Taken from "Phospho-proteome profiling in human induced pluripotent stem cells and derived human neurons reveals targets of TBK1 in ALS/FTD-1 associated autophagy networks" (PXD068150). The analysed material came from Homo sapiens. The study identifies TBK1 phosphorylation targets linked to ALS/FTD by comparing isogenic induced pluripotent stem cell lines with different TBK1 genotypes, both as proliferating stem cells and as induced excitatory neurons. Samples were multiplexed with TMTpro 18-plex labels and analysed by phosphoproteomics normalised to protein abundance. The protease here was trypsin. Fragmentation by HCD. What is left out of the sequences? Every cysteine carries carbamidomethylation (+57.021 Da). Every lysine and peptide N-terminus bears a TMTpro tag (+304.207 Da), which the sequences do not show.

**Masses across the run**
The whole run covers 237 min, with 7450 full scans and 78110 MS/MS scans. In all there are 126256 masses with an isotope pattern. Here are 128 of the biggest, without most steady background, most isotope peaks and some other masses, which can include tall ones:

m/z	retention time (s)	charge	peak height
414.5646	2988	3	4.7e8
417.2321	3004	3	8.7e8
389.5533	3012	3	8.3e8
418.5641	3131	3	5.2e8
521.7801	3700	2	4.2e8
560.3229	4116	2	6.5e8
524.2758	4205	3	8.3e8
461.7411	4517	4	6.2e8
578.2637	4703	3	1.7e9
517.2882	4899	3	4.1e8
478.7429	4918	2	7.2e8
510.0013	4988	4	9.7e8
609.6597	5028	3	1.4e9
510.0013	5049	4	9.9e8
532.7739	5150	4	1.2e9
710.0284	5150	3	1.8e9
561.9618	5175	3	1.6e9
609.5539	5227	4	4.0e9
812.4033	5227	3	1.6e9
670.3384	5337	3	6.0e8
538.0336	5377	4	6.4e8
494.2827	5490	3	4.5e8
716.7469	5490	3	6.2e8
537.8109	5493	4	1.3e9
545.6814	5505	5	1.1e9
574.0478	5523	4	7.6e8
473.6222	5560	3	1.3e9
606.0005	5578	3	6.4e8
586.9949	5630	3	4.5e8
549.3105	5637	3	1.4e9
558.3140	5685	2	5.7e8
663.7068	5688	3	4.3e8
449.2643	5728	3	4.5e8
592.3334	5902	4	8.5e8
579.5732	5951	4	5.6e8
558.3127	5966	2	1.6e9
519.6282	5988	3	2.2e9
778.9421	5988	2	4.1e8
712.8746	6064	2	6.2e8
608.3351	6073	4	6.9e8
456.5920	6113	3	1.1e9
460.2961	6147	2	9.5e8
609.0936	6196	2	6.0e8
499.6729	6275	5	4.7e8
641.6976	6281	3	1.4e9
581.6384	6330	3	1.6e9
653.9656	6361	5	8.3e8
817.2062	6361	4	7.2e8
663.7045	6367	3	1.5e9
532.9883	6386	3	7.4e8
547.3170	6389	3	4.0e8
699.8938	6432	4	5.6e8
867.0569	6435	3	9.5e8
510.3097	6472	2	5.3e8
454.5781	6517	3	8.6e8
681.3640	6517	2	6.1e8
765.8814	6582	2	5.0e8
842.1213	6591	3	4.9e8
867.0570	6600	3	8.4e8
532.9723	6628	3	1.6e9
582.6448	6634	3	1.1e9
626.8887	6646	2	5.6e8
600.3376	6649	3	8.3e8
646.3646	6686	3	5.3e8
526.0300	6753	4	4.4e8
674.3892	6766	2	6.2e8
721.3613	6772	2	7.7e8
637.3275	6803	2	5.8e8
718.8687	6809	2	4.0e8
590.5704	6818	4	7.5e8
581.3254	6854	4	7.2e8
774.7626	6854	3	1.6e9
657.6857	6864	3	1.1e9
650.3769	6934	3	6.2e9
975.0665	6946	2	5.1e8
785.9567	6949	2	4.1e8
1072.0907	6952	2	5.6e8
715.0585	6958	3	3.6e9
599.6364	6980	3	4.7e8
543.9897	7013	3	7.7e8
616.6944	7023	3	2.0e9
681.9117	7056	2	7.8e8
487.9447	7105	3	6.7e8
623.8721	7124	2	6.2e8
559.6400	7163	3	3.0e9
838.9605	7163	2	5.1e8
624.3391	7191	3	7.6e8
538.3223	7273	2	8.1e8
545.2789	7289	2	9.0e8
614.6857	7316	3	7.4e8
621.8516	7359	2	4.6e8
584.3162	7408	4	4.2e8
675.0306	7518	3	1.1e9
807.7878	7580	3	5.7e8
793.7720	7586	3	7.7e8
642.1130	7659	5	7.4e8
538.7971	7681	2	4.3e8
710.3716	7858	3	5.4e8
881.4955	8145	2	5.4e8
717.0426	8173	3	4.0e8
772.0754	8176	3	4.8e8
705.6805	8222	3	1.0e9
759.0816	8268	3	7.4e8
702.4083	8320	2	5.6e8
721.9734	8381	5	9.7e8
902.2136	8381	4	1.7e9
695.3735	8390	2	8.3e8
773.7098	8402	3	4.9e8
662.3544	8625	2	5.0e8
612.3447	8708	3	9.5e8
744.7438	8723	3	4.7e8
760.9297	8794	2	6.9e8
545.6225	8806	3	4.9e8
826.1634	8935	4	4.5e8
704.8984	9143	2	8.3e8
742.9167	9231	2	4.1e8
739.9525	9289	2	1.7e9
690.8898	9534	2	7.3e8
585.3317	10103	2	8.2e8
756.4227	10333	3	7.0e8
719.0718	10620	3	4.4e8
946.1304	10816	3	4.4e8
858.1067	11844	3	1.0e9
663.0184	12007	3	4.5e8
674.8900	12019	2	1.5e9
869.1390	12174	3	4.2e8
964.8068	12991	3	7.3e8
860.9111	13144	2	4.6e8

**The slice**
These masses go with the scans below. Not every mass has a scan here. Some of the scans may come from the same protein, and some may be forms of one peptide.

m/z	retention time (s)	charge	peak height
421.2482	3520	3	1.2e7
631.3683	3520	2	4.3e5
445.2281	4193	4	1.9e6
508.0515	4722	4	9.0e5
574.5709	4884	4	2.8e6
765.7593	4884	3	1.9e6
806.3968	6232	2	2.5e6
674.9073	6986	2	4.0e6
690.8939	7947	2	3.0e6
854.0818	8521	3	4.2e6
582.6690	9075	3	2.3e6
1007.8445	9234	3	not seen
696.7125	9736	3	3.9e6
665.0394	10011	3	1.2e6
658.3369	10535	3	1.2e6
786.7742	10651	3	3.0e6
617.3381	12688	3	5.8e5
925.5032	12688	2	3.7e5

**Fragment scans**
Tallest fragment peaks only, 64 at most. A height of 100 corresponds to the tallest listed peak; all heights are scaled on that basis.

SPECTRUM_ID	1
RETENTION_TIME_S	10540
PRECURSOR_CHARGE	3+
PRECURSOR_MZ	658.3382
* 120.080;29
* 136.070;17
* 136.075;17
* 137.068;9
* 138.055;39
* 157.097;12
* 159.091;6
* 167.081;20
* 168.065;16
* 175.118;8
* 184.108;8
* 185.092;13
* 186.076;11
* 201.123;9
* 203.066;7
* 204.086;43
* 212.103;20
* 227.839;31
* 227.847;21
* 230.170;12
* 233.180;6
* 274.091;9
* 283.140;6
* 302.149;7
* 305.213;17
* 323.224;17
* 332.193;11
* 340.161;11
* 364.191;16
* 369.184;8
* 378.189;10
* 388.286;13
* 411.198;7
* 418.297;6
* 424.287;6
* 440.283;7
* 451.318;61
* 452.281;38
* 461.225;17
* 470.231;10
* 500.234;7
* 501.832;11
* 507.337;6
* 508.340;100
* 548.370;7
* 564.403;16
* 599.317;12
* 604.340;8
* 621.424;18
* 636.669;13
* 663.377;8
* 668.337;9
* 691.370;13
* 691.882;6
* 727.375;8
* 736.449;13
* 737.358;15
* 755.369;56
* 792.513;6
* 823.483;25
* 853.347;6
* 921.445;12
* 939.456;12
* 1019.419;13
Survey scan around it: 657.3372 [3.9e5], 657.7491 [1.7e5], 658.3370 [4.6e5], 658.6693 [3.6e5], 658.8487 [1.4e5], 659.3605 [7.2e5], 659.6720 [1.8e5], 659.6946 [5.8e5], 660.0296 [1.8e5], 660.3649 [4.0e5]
Candidate peptides: {"FM[Oxidation]S[Phospho]SPSLSDLGK": "50%", "FM[Oxidation]SS[Phospho]PSLSDLGK": "45%"}
Annotation (first sequence): 508.34 y2; 451.32 y1; 755.37 b4-98; 452.28 b1; 120.08 imm. F; 823.48 y5; 621.42 y3; 305.21 intact tag; 736.45 y4; 1019.42 b6-18; 939.46 b6-98; 599.32 b2; 668.34 b3-98; 604.34 y9(2+); 500.23 int. PSLSD; 424.29 a1; 853.35 b4

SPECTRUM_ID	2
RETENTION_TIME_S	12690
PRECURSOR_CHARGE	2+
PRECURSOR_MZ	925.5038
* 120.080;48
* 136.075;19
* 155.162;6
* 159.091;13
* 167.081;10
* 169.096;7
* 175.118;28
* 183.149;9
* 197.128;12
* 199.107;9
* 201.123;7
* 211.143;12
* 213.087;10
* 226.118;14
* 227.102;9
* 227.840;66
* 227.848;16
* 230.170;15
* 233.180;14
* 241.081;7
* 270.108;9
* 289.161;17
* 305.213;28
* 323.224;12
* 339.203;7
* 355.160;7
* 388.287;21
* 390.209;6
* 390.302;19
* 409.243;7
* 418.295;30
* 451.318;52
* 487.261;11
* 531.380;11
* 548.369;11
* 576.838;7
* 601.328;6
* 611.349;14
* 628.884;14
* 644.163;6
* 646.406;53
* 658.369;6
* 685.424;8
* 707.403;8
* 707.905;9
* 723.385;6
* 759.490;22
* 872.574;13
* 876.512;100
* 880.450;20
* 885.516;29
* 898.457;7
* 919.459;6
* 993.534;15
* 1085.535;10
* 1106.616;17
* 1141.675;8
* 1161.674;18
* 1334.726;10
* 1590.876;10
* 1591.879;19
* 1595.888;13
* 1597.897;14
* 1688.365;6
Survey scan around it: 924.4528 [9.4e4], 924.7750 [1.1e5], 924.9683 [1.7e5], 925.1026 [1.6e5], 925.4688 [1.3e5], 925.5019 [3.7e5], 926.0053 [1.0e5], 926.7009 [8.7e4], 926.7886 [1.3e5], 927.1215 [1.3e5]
Candidate peptides: {"ILDILGET[Phospho]CK": "99%"}
Annotation: 876.51 prec-98(2+); 646.41 b3; 451.32 y1; 418.30 b1; 305.21 intact tag; 759.49 b4; 880.45 y5-98; 390.30 a1; 1106.62 y7-98; 993.53 y6-98; 611.35 y2; 872.57 b5; 531.38 b2; 1334.73 y9-98; 1141.68 b8-98

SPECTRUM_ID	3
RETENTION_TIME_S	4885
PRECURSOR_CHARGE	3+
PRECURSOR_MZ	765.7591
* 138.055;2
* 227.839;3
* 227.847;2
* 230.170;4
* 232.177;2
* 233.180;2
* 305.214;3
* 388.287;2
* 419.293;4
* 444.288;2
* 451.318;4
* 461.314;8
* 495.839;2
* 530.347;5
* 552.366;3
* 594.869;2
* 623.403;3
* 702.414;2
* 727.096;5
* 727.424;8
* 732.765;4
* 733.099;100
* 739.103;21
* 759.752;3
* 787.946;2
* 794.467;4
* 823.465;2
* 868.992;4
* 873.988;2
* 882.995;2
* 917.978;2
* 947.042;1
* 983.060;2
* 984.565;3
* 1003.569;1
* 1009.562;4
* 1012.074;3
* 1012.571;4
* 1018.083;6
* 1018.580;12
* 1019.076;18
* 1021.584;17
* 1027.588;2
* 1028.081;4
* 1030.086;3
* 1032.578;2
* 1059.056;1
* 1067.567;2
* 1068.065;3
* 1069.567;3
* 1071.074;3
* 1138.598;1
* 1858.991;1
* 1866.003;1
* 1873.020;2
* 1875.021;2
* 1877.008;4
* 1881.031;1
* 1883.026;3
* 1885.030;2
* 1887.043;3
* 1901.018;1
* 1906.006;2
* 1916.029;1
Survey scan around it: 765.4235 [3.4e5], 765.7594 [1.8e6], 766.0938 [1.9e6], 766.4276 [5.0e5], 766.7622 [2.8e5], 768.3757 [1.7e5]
Candidate peptides: {"RPKS[Phospho]ESQGNATK": "99%"}
Annotation: 733.10 prec-98(3+); 461.31 b1; 530.35 b4-98(2+); 1009.56 y7; 868.99 y11-98(2+); 451.32 y1; 794.47 y5; 759.75 prec-18(3+); 552.37 y2; 623.40 y3; 305.21 intact tag; 917.98 y11(2+); 702.41 b7-98(2+); 787.95 b9-98(2+); 594.87 b5-98(2+); 873.99 b11-98(2+); 823.47 b10-98(2+); 495.84 b3(2+); 1138.60 y8

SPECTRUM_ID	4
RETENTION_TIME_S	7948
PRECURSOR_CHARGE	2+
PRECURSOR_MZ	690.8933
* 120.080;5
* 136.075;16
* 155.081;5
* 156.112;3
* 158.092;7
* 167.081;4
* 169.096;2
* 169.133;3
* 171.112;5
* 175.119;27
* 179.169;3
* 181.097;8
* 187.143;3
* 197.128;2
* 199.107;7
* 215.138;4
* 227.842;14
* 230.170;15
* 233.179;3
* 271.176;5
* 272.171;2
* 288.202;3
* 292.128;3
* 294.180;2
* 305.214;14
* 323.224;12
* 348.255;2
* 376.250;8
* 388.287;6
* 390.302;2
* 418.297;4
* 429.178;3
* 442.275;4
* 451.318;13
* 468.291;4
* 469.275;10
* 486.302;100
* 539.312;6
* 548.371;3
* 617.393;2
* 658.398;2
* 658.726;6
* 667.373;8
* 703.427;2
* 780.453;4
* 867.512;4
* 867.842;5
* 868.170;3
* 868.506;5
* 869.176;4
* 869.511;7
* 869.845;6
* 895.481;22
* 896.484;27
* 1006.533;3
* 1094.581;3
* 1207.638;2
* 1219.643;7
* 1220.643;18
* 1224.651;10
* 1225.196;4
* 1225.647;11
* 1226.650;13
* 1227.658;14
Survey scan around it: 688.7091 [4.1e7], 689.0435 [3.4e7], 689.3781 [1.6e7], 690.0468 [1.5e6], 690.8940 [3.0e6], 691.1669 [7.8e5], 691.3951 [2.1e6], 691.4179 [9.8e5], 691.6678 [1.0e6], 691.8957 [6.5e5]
Candidate peptides: {"AYQIDPTLR": "99%"}
Annotation: 486.30 y4; 175.12 y1; 895.48 b5; 136.08 imm. Y; 305.21 intact tag; 469.28 y4-17; 667.37 b3; 376.25 b1; 181.10 int. PT-18; 158.09 y1-17; 199.11 int. PT; 539.31 b2; 271.18 y2-17; 171.11 int. PT-28; 215.14 int. TL; 468.29 y4-18; 780.45 b4; 292.13 int. YQ; 187.14 int. TL-28; 288.20 y2; 197.13 int. TL-18; 348.26 a1

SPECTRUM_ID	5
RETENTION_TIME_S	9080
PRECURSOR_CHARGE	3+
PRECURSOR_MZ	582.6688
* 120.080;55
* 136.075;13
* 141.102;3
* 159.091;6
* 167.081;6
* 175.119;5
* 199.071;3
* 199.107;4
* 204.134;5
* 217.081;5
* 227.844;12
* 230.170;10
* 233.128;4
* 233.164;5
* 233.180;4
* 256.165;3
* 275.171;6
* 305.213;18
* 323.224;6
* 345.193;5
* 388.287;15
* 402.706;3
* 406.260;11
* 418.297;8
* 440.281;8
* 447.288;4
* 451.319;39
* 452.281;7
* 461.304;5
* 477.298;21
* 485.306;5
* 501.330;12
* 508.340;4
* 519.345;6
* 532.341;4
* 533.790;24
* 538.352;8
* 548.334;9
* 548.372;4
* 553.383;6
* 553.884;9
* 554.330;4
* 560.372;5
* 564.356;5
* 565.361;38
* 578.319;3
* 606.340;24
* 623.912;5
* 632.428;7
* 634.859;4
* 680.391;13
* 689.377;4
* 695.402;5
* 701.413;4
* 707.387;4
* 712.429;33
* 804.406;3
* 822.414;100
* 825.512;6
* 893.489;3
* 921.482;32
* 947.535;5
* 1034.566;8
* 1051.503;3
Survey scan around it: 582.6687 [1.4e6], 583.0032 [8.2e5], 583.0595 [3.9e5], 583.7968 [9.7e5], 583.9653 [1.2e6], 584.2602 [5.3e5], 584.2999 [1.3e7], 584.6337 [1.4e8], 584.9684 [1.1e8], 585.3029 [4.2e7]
Candidate peptides: {"TAETDVLFNK": "99%"}
Annotation: 822.41 b5; 120.08 imm. F; 451.32 y1; 565.36 y2; 712.43 y3; 921.48 b6; 606.34 b3; 477.30 b2; 305.21 intact tag; 406.26 b1; 548.33 y2-17; 1034.57 b7; 825.51 y4; 217.08 int. TD; 695.40 y3-17; 707.39 b4; 689.38 b4-18; 804.41 b5-18; 199.07 int. TD-18; 893.49 a6

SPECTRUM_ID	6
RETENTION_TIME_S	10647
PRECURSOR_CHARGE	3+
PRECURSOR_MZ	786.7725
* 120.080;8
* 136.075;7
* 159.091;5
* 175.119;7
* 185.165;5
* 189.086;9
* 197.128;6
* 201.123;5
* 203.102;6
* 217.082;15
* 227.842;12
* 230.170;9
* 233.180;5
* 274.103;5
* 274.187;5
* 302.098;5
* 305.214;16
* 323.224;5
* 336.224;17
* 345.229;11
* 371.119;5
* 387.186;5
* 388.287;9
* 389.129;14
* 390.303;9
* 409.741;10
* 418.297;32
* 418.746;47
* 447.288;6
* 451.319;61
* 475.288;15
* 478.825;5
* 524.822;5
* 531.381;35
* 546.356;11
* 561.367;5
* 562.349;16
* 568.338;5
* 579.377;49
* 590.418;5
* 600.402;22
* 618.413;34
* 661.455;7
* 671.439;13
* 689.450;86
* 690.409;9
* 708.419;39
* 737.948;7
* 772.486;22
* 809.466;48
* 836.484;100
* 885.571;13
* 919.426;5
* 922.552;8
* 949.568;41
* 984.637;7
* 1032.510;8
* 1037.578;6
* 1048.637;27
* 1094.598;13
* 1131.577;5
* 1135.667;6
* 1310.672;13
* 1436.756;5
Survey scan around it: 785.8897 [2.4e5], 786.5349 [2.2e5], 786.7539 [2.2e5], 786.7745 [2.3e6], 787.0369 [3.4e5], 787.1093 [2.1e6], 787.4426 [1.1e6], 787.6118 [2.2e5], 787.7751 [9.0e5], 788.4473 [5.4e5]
Candidate peptides: {"LLSAM[Oxidation]LVSEGDLTEQK": "99%"}
Annotation: 836.48 b5; 689.45 b4; 451.32 y1; 579.38 y2; 809.47 y4; 949.57 b6; 708.42 y3; 531.38 b2; 618.41 b3; 418.30 b1; 1048.64 b7; 600.40 b3-18; 772.49 b5-64; 562.35 y2-17; 305.21 intact tag; 217.08 int. SE; 389.13 int. SEGD; 671.44 b4-18; 1310.67 y9; 885.57 b6-64; 1094.60 y7; 690.41 y3-18; 390.30 a1; 189.09 int. SE-28; 922.55 y5; 661.46 a4; 984.64 b7-64; 1135.67 b8; 1037.58 y6; 274.10 int. SEG; 561.37 y2-18; 201.12 int. LS; 302.10 int. EGD; 387.19 int. GDLT; 1436.76 b11; 590.42 a3

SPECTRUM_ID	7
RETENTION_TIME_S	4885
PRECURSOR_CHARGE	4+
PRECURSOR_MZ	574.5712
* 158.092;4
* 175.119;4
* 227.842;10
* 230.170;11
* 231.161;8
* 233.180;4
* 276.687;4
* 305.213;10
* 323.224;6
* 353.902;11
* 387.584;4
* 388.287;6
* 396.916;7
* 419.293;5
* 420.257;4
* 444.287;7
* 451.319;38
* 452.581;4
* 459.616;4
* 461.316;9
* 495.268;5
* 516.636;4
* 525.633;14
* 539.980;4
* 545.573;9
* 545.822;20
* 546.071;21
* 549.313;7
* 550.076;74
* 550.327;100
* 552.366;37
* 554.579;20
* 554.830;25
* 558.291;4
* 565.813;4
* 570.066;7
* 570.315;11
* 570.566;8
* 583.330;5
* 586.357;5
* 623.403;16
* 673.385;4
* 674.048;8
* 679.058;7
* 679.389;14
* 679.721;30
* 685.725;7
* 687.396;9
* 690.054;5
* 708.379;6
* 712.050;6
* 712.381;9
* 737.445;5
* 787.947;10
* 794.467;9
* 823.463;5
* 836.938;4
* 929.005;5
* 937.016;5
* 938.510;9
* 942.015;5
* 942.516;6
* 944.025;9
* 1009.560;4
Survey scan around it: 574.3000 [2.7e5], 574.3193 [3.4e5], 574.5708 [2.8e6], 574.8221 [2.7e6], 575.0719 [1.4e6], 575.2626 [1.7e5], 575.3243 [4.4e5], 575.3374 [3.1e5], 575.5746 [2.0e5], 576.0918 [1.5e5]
The same neutral mass as scan 3, at another charge and at about the same time. The peaks in common include scan 3's b1, y1, y2, y3, y5 and y7.
Candidate peptides: {"RPKS[Phospho]ESQGNATK": "55%", "RPKSES[Phospho]QGNATK": "40%"}
Annotation (first sequence): 550.33 prec-98(4+) iso1; 550.08 prec-98(4+); 451.32 y1; 552.37 y2; 623.40 y3; 570.32 prec-17(4+); 305.21 intact tag; 787.95 b9-98(2+); 461.32 b1; 794.47 y5; 570.57 prec-17(4+) iso1; 231.16 b1(2+); 570.07 prec-18(4+); 737.45 y4; 823.46 b10-98(2+); 1009.56 y7; 558.29 b9(3+); 836.94 b9(2+); 276.69 y2(2+)

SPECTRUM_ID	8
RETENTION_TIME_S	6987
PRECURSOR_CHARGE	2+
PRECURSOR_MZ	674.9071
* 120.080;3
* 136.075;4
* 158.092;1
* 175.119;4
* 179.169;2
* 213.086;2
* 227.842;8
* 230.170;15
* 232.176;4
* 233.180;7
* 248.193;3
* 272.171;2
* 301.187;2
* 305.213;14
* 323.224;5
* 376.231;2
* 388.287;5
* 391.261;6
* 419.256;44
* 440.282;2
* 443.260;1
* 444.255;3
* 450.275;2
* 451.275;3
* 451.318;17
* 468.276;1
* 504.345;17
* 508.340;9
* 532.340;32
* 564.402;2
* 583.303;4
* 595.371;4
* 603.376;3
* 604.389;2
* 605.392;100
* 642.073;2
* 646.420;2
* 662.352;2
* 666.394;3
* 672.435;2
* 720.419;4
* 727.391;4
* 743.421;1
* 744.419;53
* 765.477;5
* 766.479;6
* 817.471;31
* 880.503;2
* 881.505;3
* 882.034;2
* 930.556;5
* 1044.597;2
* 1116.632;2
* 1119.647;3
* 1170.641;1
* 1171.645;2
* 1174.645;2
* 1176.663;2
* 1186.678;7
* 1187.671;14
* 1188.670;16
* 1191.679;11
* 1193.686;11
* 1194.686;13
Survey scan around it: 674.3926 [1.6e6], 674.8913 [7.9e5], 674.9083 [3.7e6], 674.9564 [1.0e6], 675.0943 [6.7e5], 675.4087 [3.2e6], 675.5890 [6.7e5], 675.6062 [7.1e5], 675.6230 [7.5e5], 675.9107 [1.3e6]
Candidate peptides: {"NLPDPGK": "99%"}
Annotation: 605.39 y3; 744.42 b4; 419.26 b1; 532.34 b2; 817.47 y5; 504.35 a2; 451.32 y1; 305.21 intact tag; 508.34 y2; 391.26 a1; 930.56 y6; 720.42 y4; 727.39 b4-17; 666.39 prec-17(2+); 213.09 int. PD

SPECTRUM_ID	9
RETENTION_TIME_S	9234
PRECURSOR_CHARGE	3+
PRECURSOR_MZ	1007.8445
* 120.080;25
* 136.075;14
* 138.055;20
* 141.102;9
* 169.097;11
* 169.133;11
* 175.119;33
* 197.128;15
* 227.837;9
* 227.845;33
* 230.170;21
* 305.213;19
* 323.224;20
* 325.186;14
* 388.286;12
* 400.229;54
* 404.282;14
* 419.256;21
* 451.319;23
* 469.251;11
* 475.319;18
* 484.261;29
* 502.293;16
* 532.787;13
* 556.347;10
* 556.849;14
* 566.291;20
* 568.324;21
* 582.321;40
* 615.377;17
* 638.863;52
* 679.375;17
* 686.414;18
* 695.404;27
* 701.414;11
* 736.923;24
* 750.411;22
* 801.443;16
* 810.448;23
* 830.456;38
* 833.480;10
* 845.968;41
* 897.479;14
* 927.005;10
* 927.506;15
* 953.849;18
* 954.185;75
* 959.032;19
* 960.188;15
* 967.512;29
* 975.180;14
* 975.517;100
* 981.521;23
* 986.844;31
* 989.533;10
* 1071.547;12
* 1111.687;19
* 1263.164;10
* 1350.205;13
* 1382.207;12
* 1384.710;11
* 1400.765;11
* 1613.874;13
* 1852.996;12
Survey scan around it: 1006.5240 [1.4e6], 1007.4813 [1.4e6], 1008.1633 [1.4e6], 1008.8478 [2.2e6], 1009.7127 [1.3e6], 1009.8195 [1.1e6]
Candidate peptides: {"NM[Oxidation]LAFSSPAAGGVCEPLKS[Phospho]PQR": "99%"}
Annotation: 400.23 y3; 175.12 y1; 120.08 imm. F; 981.52 y5-18; 750.41 b4; 419.26 b1; 566.29 b2; 305.21 intact tag; 1111.69 y7-98; 686.41 b4-64; 679.38 b3; 615.38 b3-64; 502.29 b2-64; 927.51 y15-98(2+) iso1; 897.48 b5; 975.18 prec-98(3+); 556.85 y7-98(2+) iso1; 1613.87 y12-98; 1853.00 y15-98; 1071.55 b7; 469.25 y4-98; 1400.77 y9-98; 833.48 b5-64; 556.35 y7-98(2+); 927.01 y15-98(2+)

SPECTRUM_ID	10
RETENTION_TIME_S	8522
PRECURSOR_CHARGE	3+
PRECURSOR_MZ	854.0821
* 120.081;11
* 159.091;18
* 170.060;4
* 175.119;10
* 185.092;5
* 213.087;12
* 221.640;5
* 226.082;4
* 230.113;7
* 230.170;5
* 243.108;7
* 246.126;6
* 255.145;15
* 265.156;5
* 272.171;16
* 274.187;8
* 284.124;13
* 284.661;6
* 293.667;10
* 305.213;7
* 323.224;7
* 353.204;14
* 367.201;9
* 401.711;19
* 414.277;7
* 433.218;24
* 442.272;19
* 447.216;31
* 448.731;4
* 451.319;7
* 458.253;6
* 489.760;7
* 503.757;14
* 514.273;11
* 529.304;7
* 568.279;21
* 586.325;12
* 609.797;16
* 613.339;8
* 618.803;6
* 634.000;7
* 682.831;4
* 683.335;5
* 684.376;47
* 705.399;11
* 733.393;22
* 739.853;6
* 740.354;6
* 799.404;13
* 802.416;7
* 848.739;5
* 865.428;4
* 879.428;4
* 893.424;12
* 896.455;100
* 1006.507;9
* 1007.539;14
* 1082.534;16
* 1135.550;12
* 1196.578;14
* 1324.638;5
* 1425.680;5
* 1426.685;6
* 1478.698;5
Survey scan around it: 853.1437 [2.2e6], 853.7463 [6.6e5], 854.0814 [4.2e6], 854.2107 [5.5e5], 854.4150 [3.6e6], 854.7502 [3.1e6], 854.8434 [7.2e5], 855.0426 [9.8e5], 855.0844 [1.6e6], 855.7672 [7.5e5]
Candidate peptides: {"HSGFCLETQNWPDAVNQPR": "99%"}
Annotation: 896.46 y8; 684.38 y6; 447.22 b5(2+); 733.39 b4; 568.28 b7(2+); 442.27 b1; 159.09 imm. W; 272.17 y2; 1082.53 y9; 609.80 b8-18(2+); 255.15 y2-17; 503.76 b6(2+); 1196.58 y10; 284.12 int. PDA; 799.40 y7; 586.33 b3; 213.09 int. PD; 1135.55 b7; 893.42 b5; 514.27 y4; 705.40 a4; 120.08 imm. F; 293.67 b3(2+); 175.12 y1; 367.20 b4(2+); 1006.51 b6; 613.34 y5; 529.30 b2; 414.28 a1; 230.11 int. TQ; 243.11 int. QN; 305.21 intact tag; 618.80 b8(2+); 740.35 b10(2+) iso1; 739.85 b10(2+); 1426.69 y12 iso1; 284.66 b3-18(2+); 683.34 b9(2+) iso1; 1478.70 b10; 265.16 b2(2+); 185.09 int. PD-28; 1425.68 y12; 221.64 b1(2+); 1324.64 y11; 865.43 a5; 682.83 b9(2+); 448.73 y8(2+); 879.43 y8-17

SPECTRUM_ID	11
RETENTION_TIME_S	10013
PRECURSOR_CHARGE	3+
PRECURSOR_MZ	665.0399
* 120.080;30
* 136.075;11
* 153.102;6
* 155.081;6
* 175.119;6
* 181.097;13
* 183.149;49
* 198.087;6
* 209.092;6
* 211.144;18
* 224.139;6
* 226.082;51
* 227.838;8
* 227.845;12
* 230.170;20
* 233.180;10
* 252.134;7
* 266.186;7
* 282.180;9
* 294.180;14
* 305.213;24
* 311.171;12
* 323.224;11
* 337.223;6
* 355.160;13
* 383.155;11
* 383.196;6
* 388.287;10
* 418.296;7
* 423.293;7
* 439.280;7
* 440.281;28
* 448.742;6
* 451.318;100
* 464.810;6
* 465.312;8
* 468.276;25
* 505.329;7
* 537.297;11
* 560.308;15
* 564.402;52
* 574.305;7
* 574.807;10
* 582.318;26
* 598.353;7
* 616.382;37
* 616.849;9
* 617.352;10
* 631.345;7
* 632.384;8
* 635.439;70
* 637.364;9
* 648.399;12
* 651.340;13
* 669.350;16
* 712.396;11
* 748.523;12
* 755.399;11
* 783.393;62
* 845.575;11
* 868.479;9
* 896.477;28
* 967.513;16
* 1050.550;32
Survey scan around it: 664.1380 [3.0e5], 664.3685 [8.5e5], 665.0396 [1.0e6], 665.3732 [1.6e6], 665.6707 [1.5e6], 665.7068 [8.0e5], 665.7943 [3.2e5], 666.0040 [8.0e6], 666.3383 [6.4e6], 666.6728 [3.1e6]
Candidate peptides: {"YNSNLAT[Phospho]PIAIK": "99%"}
Annotation: 451.32 y1; 635.44 y3; 783.39 b4; 564.40 y2; 183.15 int. PI-28; 1050.55 b7-98; 896.48 b5; 440.28 a1; 582.32 b2; 468.28 b1; 305.21 intact tag; 211.14 int. PI; 669.35 b3; 967.51 b6; 651.34 b3-18; 748.52 y4; 845.58 y5; 136.08 imm. Y; 755.40 a4; 282.18 int. PIA; 868.48 a5; 632.38 prec-98(3+); 423.29 y5(2+); 464.81 y6-98(2+)

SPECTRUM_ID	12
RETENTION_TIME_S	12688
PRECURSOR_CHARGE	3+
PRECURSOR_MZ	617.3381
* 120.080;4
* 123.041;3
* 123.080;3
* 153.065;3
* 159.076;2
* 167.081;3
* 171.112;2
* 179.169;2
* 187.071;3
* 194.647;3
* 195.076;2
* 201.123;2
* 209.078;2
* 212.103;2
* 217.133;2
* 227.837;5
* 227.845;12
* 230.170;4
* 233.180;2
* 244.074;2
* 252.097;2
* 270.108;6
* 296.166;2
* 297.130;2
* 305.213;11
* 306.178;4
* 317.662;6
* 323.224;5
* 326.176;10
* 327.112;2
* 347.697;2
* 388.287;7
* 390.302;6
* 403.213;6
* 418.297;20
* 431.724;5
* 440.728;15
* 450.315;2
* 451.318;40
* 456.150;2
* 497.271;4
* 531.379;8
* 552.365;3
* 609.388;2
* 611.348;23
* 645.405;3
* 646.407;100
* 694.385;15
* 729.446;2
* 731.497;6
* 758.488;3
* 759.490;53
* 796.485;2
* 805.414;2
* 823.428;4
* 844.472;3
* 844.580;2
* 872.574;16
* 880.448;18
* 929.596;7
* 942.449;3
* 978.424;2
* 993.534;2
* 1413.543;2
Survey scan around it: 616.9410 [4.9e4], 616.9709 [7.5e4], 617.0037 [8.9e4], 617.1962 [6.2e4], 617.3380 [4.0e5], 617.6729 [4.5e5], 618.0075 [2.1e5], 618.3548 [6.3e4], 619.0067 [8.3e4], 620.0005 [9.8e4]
The same neutral mass as scan 2, at another charge and at about the same time. Recurring here: scan 2's b1, b2, b3, b4, b5, y1 and y2.
Candidate peptides: {"ILDILGET[Phospho]CK": "99%"}
Annotation: 646.41 b3; 759.49 b4; 451.32 y1; 611.35 y2; 418.30 b1; 880.45 y5-98; 872.57 b5; 694.39 y3-98; 440.73 y5-98(2+); 305.21 intact tag; 531.38 b2; 929.60 b6; 731.50 a4; 390.30 a1; 823.43 y4-98; 306.18 y2(2+); 497.27 y6-98(2+); 187.07 int. GE; 978.42 y5; 159.08 int. GE-28; 171.11 int. LG; 993.53 y6-98; 844.58 a5; 347.70 y3-98(2+)

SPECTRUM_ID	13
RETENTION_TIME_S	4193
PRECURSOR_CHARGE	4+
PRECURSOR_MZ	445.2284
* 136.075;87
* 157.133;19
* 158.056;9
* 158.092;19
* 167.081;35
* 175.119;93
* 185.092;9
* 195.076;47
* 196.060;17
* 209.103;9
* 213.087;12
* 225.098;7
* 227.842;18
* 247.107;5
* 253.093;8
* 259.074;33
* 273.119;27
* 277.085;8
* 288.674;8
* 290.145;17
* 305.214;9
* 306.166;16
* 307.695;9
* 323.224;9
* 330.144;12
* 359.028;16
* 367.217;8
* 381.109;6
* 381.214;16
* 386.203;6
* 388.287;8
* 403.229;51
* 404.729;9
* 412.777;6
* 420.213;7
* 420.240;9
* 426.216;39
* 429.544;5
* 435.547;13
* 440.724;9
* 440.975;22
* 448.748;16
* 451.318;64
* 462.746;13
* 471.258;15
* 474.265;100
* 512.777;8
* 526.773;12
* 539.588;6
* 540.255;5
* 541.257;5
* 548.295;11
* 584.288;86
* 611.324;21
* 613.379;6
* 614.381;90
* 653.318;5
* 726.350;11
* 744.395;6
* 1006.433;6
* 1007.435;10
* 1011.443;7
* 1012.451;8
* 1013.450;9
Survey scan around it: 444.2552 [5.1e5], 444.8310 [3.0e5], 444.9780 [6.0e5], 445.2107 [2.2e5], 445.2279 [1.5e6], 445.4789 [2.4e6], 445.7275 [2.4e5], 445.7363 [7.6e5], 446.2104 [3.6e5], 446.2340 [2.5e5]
Candidate peptides: {"DRGQYQDHAIDR": "99%"}
Annotation: 474.27 y4; 175.12 y1; 136.08 imm. Y; 584.29 b7(2+); 403.23 y3; 273.12 y2-17; 440.98 prec-17(4+); 611.32 y5; 158.09 y1-17; 290.15 y2; 381.21 b4(2+); 306.17 y5(2+); 435.55 b8(3+); 462.75 b5(2+); 526.77 b6(2+); 726.35 y6; 305.21 intact tag; 209.10 int. HA; 420.24 b1; 440.72 prec-18(4+); 253.09 int. DH; 288.67 b2(2+); 225.10 int. DH-28; 744.40 b4-17; 386.20 y3-17

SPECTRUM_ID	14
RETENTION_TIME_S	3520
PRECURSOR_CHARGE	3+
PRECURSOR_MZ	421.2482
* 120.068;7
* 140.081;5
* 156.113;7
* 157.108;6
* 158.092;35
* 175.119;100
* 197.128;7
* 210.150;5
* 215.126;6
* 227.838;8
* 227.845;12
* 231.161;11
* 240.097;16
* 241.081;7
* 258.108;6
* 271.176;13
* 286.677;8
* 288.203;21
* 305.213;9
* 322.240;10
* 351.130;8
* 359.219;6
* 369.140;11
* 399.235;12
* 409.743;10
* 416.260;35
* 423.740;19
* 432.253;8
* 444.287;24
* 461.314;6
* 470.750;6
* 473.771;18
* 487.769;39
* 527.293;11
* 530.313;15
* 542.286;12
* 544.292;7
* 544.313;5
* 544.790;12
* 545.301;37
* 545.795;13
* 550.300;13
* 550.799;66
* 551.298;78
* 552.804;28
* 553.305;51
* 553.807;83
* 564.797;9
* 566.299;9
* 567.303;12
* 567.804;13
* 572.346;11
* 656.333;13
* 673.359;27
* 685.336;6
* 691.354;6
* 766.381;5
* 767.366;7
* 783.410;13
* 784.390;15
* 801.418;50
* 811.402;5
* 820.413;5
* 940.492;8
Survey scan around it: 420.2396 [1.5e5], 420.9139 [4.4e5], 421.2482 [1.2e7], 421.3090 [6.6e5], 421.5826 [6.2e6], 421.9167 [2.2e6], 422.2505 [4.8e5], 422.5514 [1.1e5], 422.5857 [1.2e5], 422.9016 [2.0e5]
Candidate peptides: {"RQQEQLR": "99%"}
Annotation: 175.12 y1; 801.42 y6; 487.77 b5(2+); 545.30 y4; 416.26 y3; 158.09 y1-17; 673.36 y5; 288.20 y2; 423.74 b4(2+); 240.10 int. QE-18; 784.39 y6-17; 656.33 y5-17; 783.41 y6-18; 271.18 y2-17; 399.24 y3-17; 572.35 b2-17; 231.16 b1(2+); 527.29 y4-18; 305.21 intact tag; 286.68 b2-17(2+); 157.11 y1-18; 359.22 b3(2+); 461.31 b1; 258.11 int. QE; 544.31 b6(2+)

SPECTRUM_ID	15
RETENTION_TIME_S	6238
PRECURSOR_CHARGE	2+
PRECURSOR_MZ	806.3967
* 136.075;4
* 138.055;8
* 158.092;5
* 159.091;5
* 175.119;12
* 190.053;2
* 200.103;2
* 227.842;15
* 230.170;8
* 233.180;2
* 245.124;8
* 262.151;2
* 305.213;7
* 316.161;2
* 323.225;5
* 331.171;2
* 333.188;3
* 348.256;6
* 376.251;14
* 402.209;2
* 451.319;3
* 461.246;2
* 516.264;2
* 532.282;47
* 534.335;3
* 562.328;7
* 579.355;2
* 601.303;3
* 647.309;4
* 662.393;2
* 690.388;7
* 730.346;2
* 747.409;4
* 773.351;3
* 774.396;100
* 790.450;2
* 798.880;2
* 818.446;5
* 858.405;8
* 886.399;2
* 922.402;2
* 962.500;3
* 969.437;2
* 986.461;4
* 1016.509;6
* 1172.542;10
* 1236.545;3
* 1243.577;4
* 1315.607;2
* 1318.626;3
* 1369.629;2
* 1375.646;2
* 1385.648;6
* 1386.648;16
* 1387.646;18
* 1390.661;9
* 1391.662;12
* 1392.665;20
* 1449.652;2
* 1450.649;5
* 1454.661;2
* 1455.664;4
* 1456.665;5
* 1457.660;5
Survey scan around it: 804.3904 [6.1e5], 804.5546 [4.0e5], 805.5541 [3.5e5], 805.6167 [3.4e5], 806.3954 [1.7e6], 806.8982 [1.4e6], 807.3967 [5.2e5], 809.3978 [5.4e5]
Candidate peptides: {"AWQGAM[Oxidation]DAGAASR": "99%"}
Annotation: 774.40 prec-64(2+); 532.28 y6; 376.25 b1; 175.12 y1; 1172.54 y12-64; 858.41 y10-64; 245.12 y2-17; 305.21 intact tag; 690.39 b3; 562.33 b2; 348.26 a1; 1016.51 b7-64; 818.45 b5; 158.09 y1-17; 159.09 imm. W; 986.46 y11-64; 647.31 y7; 747.41 b4; 534.34 a2; 333.19 y3; 1236.55 y12; 662.39 a3; 200.10 int. AGA; 922.40 y10; 790.45 a5; 461.25 y5; 730.35 y8-64; 316.16 y3-17; 262.15 y2

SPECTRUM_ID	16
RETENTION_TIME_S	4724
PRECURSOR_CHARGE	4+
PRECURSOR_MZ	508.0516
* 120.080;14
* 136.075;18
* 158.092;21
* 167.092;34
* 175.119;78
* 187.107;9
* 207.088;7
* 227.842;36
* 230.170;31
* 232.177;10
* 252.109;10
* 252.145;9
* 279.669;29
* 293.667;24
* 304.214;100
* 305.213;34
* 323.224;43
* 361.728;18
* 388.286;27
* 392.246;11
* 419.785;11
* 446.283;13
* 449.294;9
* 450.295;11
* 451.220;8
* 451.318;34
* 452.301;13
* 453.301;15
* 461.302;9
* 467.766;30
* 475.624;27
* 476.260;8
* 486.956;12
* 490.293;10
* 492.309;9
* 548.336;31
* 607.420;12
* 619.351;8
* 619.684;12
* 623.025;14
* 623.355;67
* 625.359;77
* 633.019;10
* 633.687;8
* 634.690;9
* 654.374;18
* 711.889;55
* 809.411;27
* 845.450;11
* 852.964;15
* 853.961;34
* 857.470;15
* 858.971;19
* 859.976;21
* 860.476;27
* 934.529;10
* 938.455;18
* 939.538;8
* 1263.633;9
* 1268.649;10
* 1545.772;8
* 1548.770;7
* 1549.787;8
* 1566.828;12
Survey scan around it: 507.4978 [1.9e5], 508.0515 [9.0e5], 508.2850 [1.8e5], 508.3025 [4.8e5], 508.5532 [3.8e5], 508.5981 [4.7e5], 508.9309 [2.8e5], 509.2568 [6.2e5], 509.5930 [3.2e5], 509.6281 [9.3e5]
Candidate peptides: {"TKQEPDDKR": "99%"}
Annotation: 304.21 y2(2+); 175.12 y1; 711.89 b7(2+); 305.21 intact tag; 548.34 b4(2+); 467.77 y5(2+); 158.09 y1-17; 361.73 y3(2+); 654.37 b6(2+); 607.42 y2; 419.79 b2(2+); 934.53 y5

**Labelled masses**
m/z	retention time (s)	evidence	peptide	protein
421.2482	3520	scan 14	RQQEQLR	SAFB2
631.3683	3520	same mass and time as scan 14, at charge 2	RQQEQLR	SAFB2
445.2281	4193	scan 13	DRGQYQDHAIDR	SAFB2
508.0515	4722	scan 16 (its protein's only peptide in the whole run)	TKQEPDDKR	PIK3R4 (rests on one peptide)
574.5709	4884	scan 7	RPKS[Phospho]ESQGNATK (site uncertain)	PDS5A
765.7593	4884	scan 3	RPKS[Phospho]ESQGNATK	PDS5A
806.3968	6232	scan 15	AWQGAM[Oxidation]DAGAASR	SAFB2
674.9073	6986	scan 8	NLPDPGK	PDS5A (or a close relative)
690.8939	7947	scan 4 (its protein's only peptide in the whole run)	AYQIDPTLR	ASCC3 (rests on one peptide)
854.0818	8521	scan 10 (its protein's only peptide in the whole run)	HSGFCLETQNWPDAVNQPR	GALM (rests on one peptide)
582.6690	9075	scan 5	TAETDVLFNK	PMS1
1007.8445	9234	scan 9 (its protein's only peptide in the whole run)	NM[Oxidation]LAFSSPAAGGVCEPLKS[Phospho]PQR	TRPS1 (rests on one peptide)
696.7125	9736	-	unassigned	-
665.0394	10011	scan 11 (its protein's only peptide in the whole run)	YNSNLAT[Phospho]PIAIK	SKA3 (rests on one peptide)
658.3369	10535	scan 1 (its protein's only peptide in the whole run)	FM[Oxidation]S[Phospho]SPSLSDLGK (site uncertain)	PRR5 (rests on one peptide)
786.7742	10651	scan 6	LLSAM[Oxidation]LVSEGDLTEQK	PDS5A
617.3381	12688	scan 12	ILDILGET[Phospho]CK	SAFB2 (or a close relative)
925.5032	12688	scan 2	ILDILGET[Phospho]CK	SAFB2 (or a close relative)

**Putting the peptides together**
- Scans 2, 12, 13, 14 and 15: 4 peptides of Scaffold attachment factor B2 (SAFB2, Q14151). These scans cover residues 216-225, 714-720, 772-783 and 861-873 of its 953 residues. 1 of the peptides could also come from a close relative.
- Scans 3, 6, 7 and 8: 3 peptides of Sister chromatid cohesion protein PDS5 homolog A (PDS5A, Q29RF7). These scans cover residues 545-551, 863-878 and 1273-1284 of its 1337 residues. 1 of the peptides could also come from a close relative.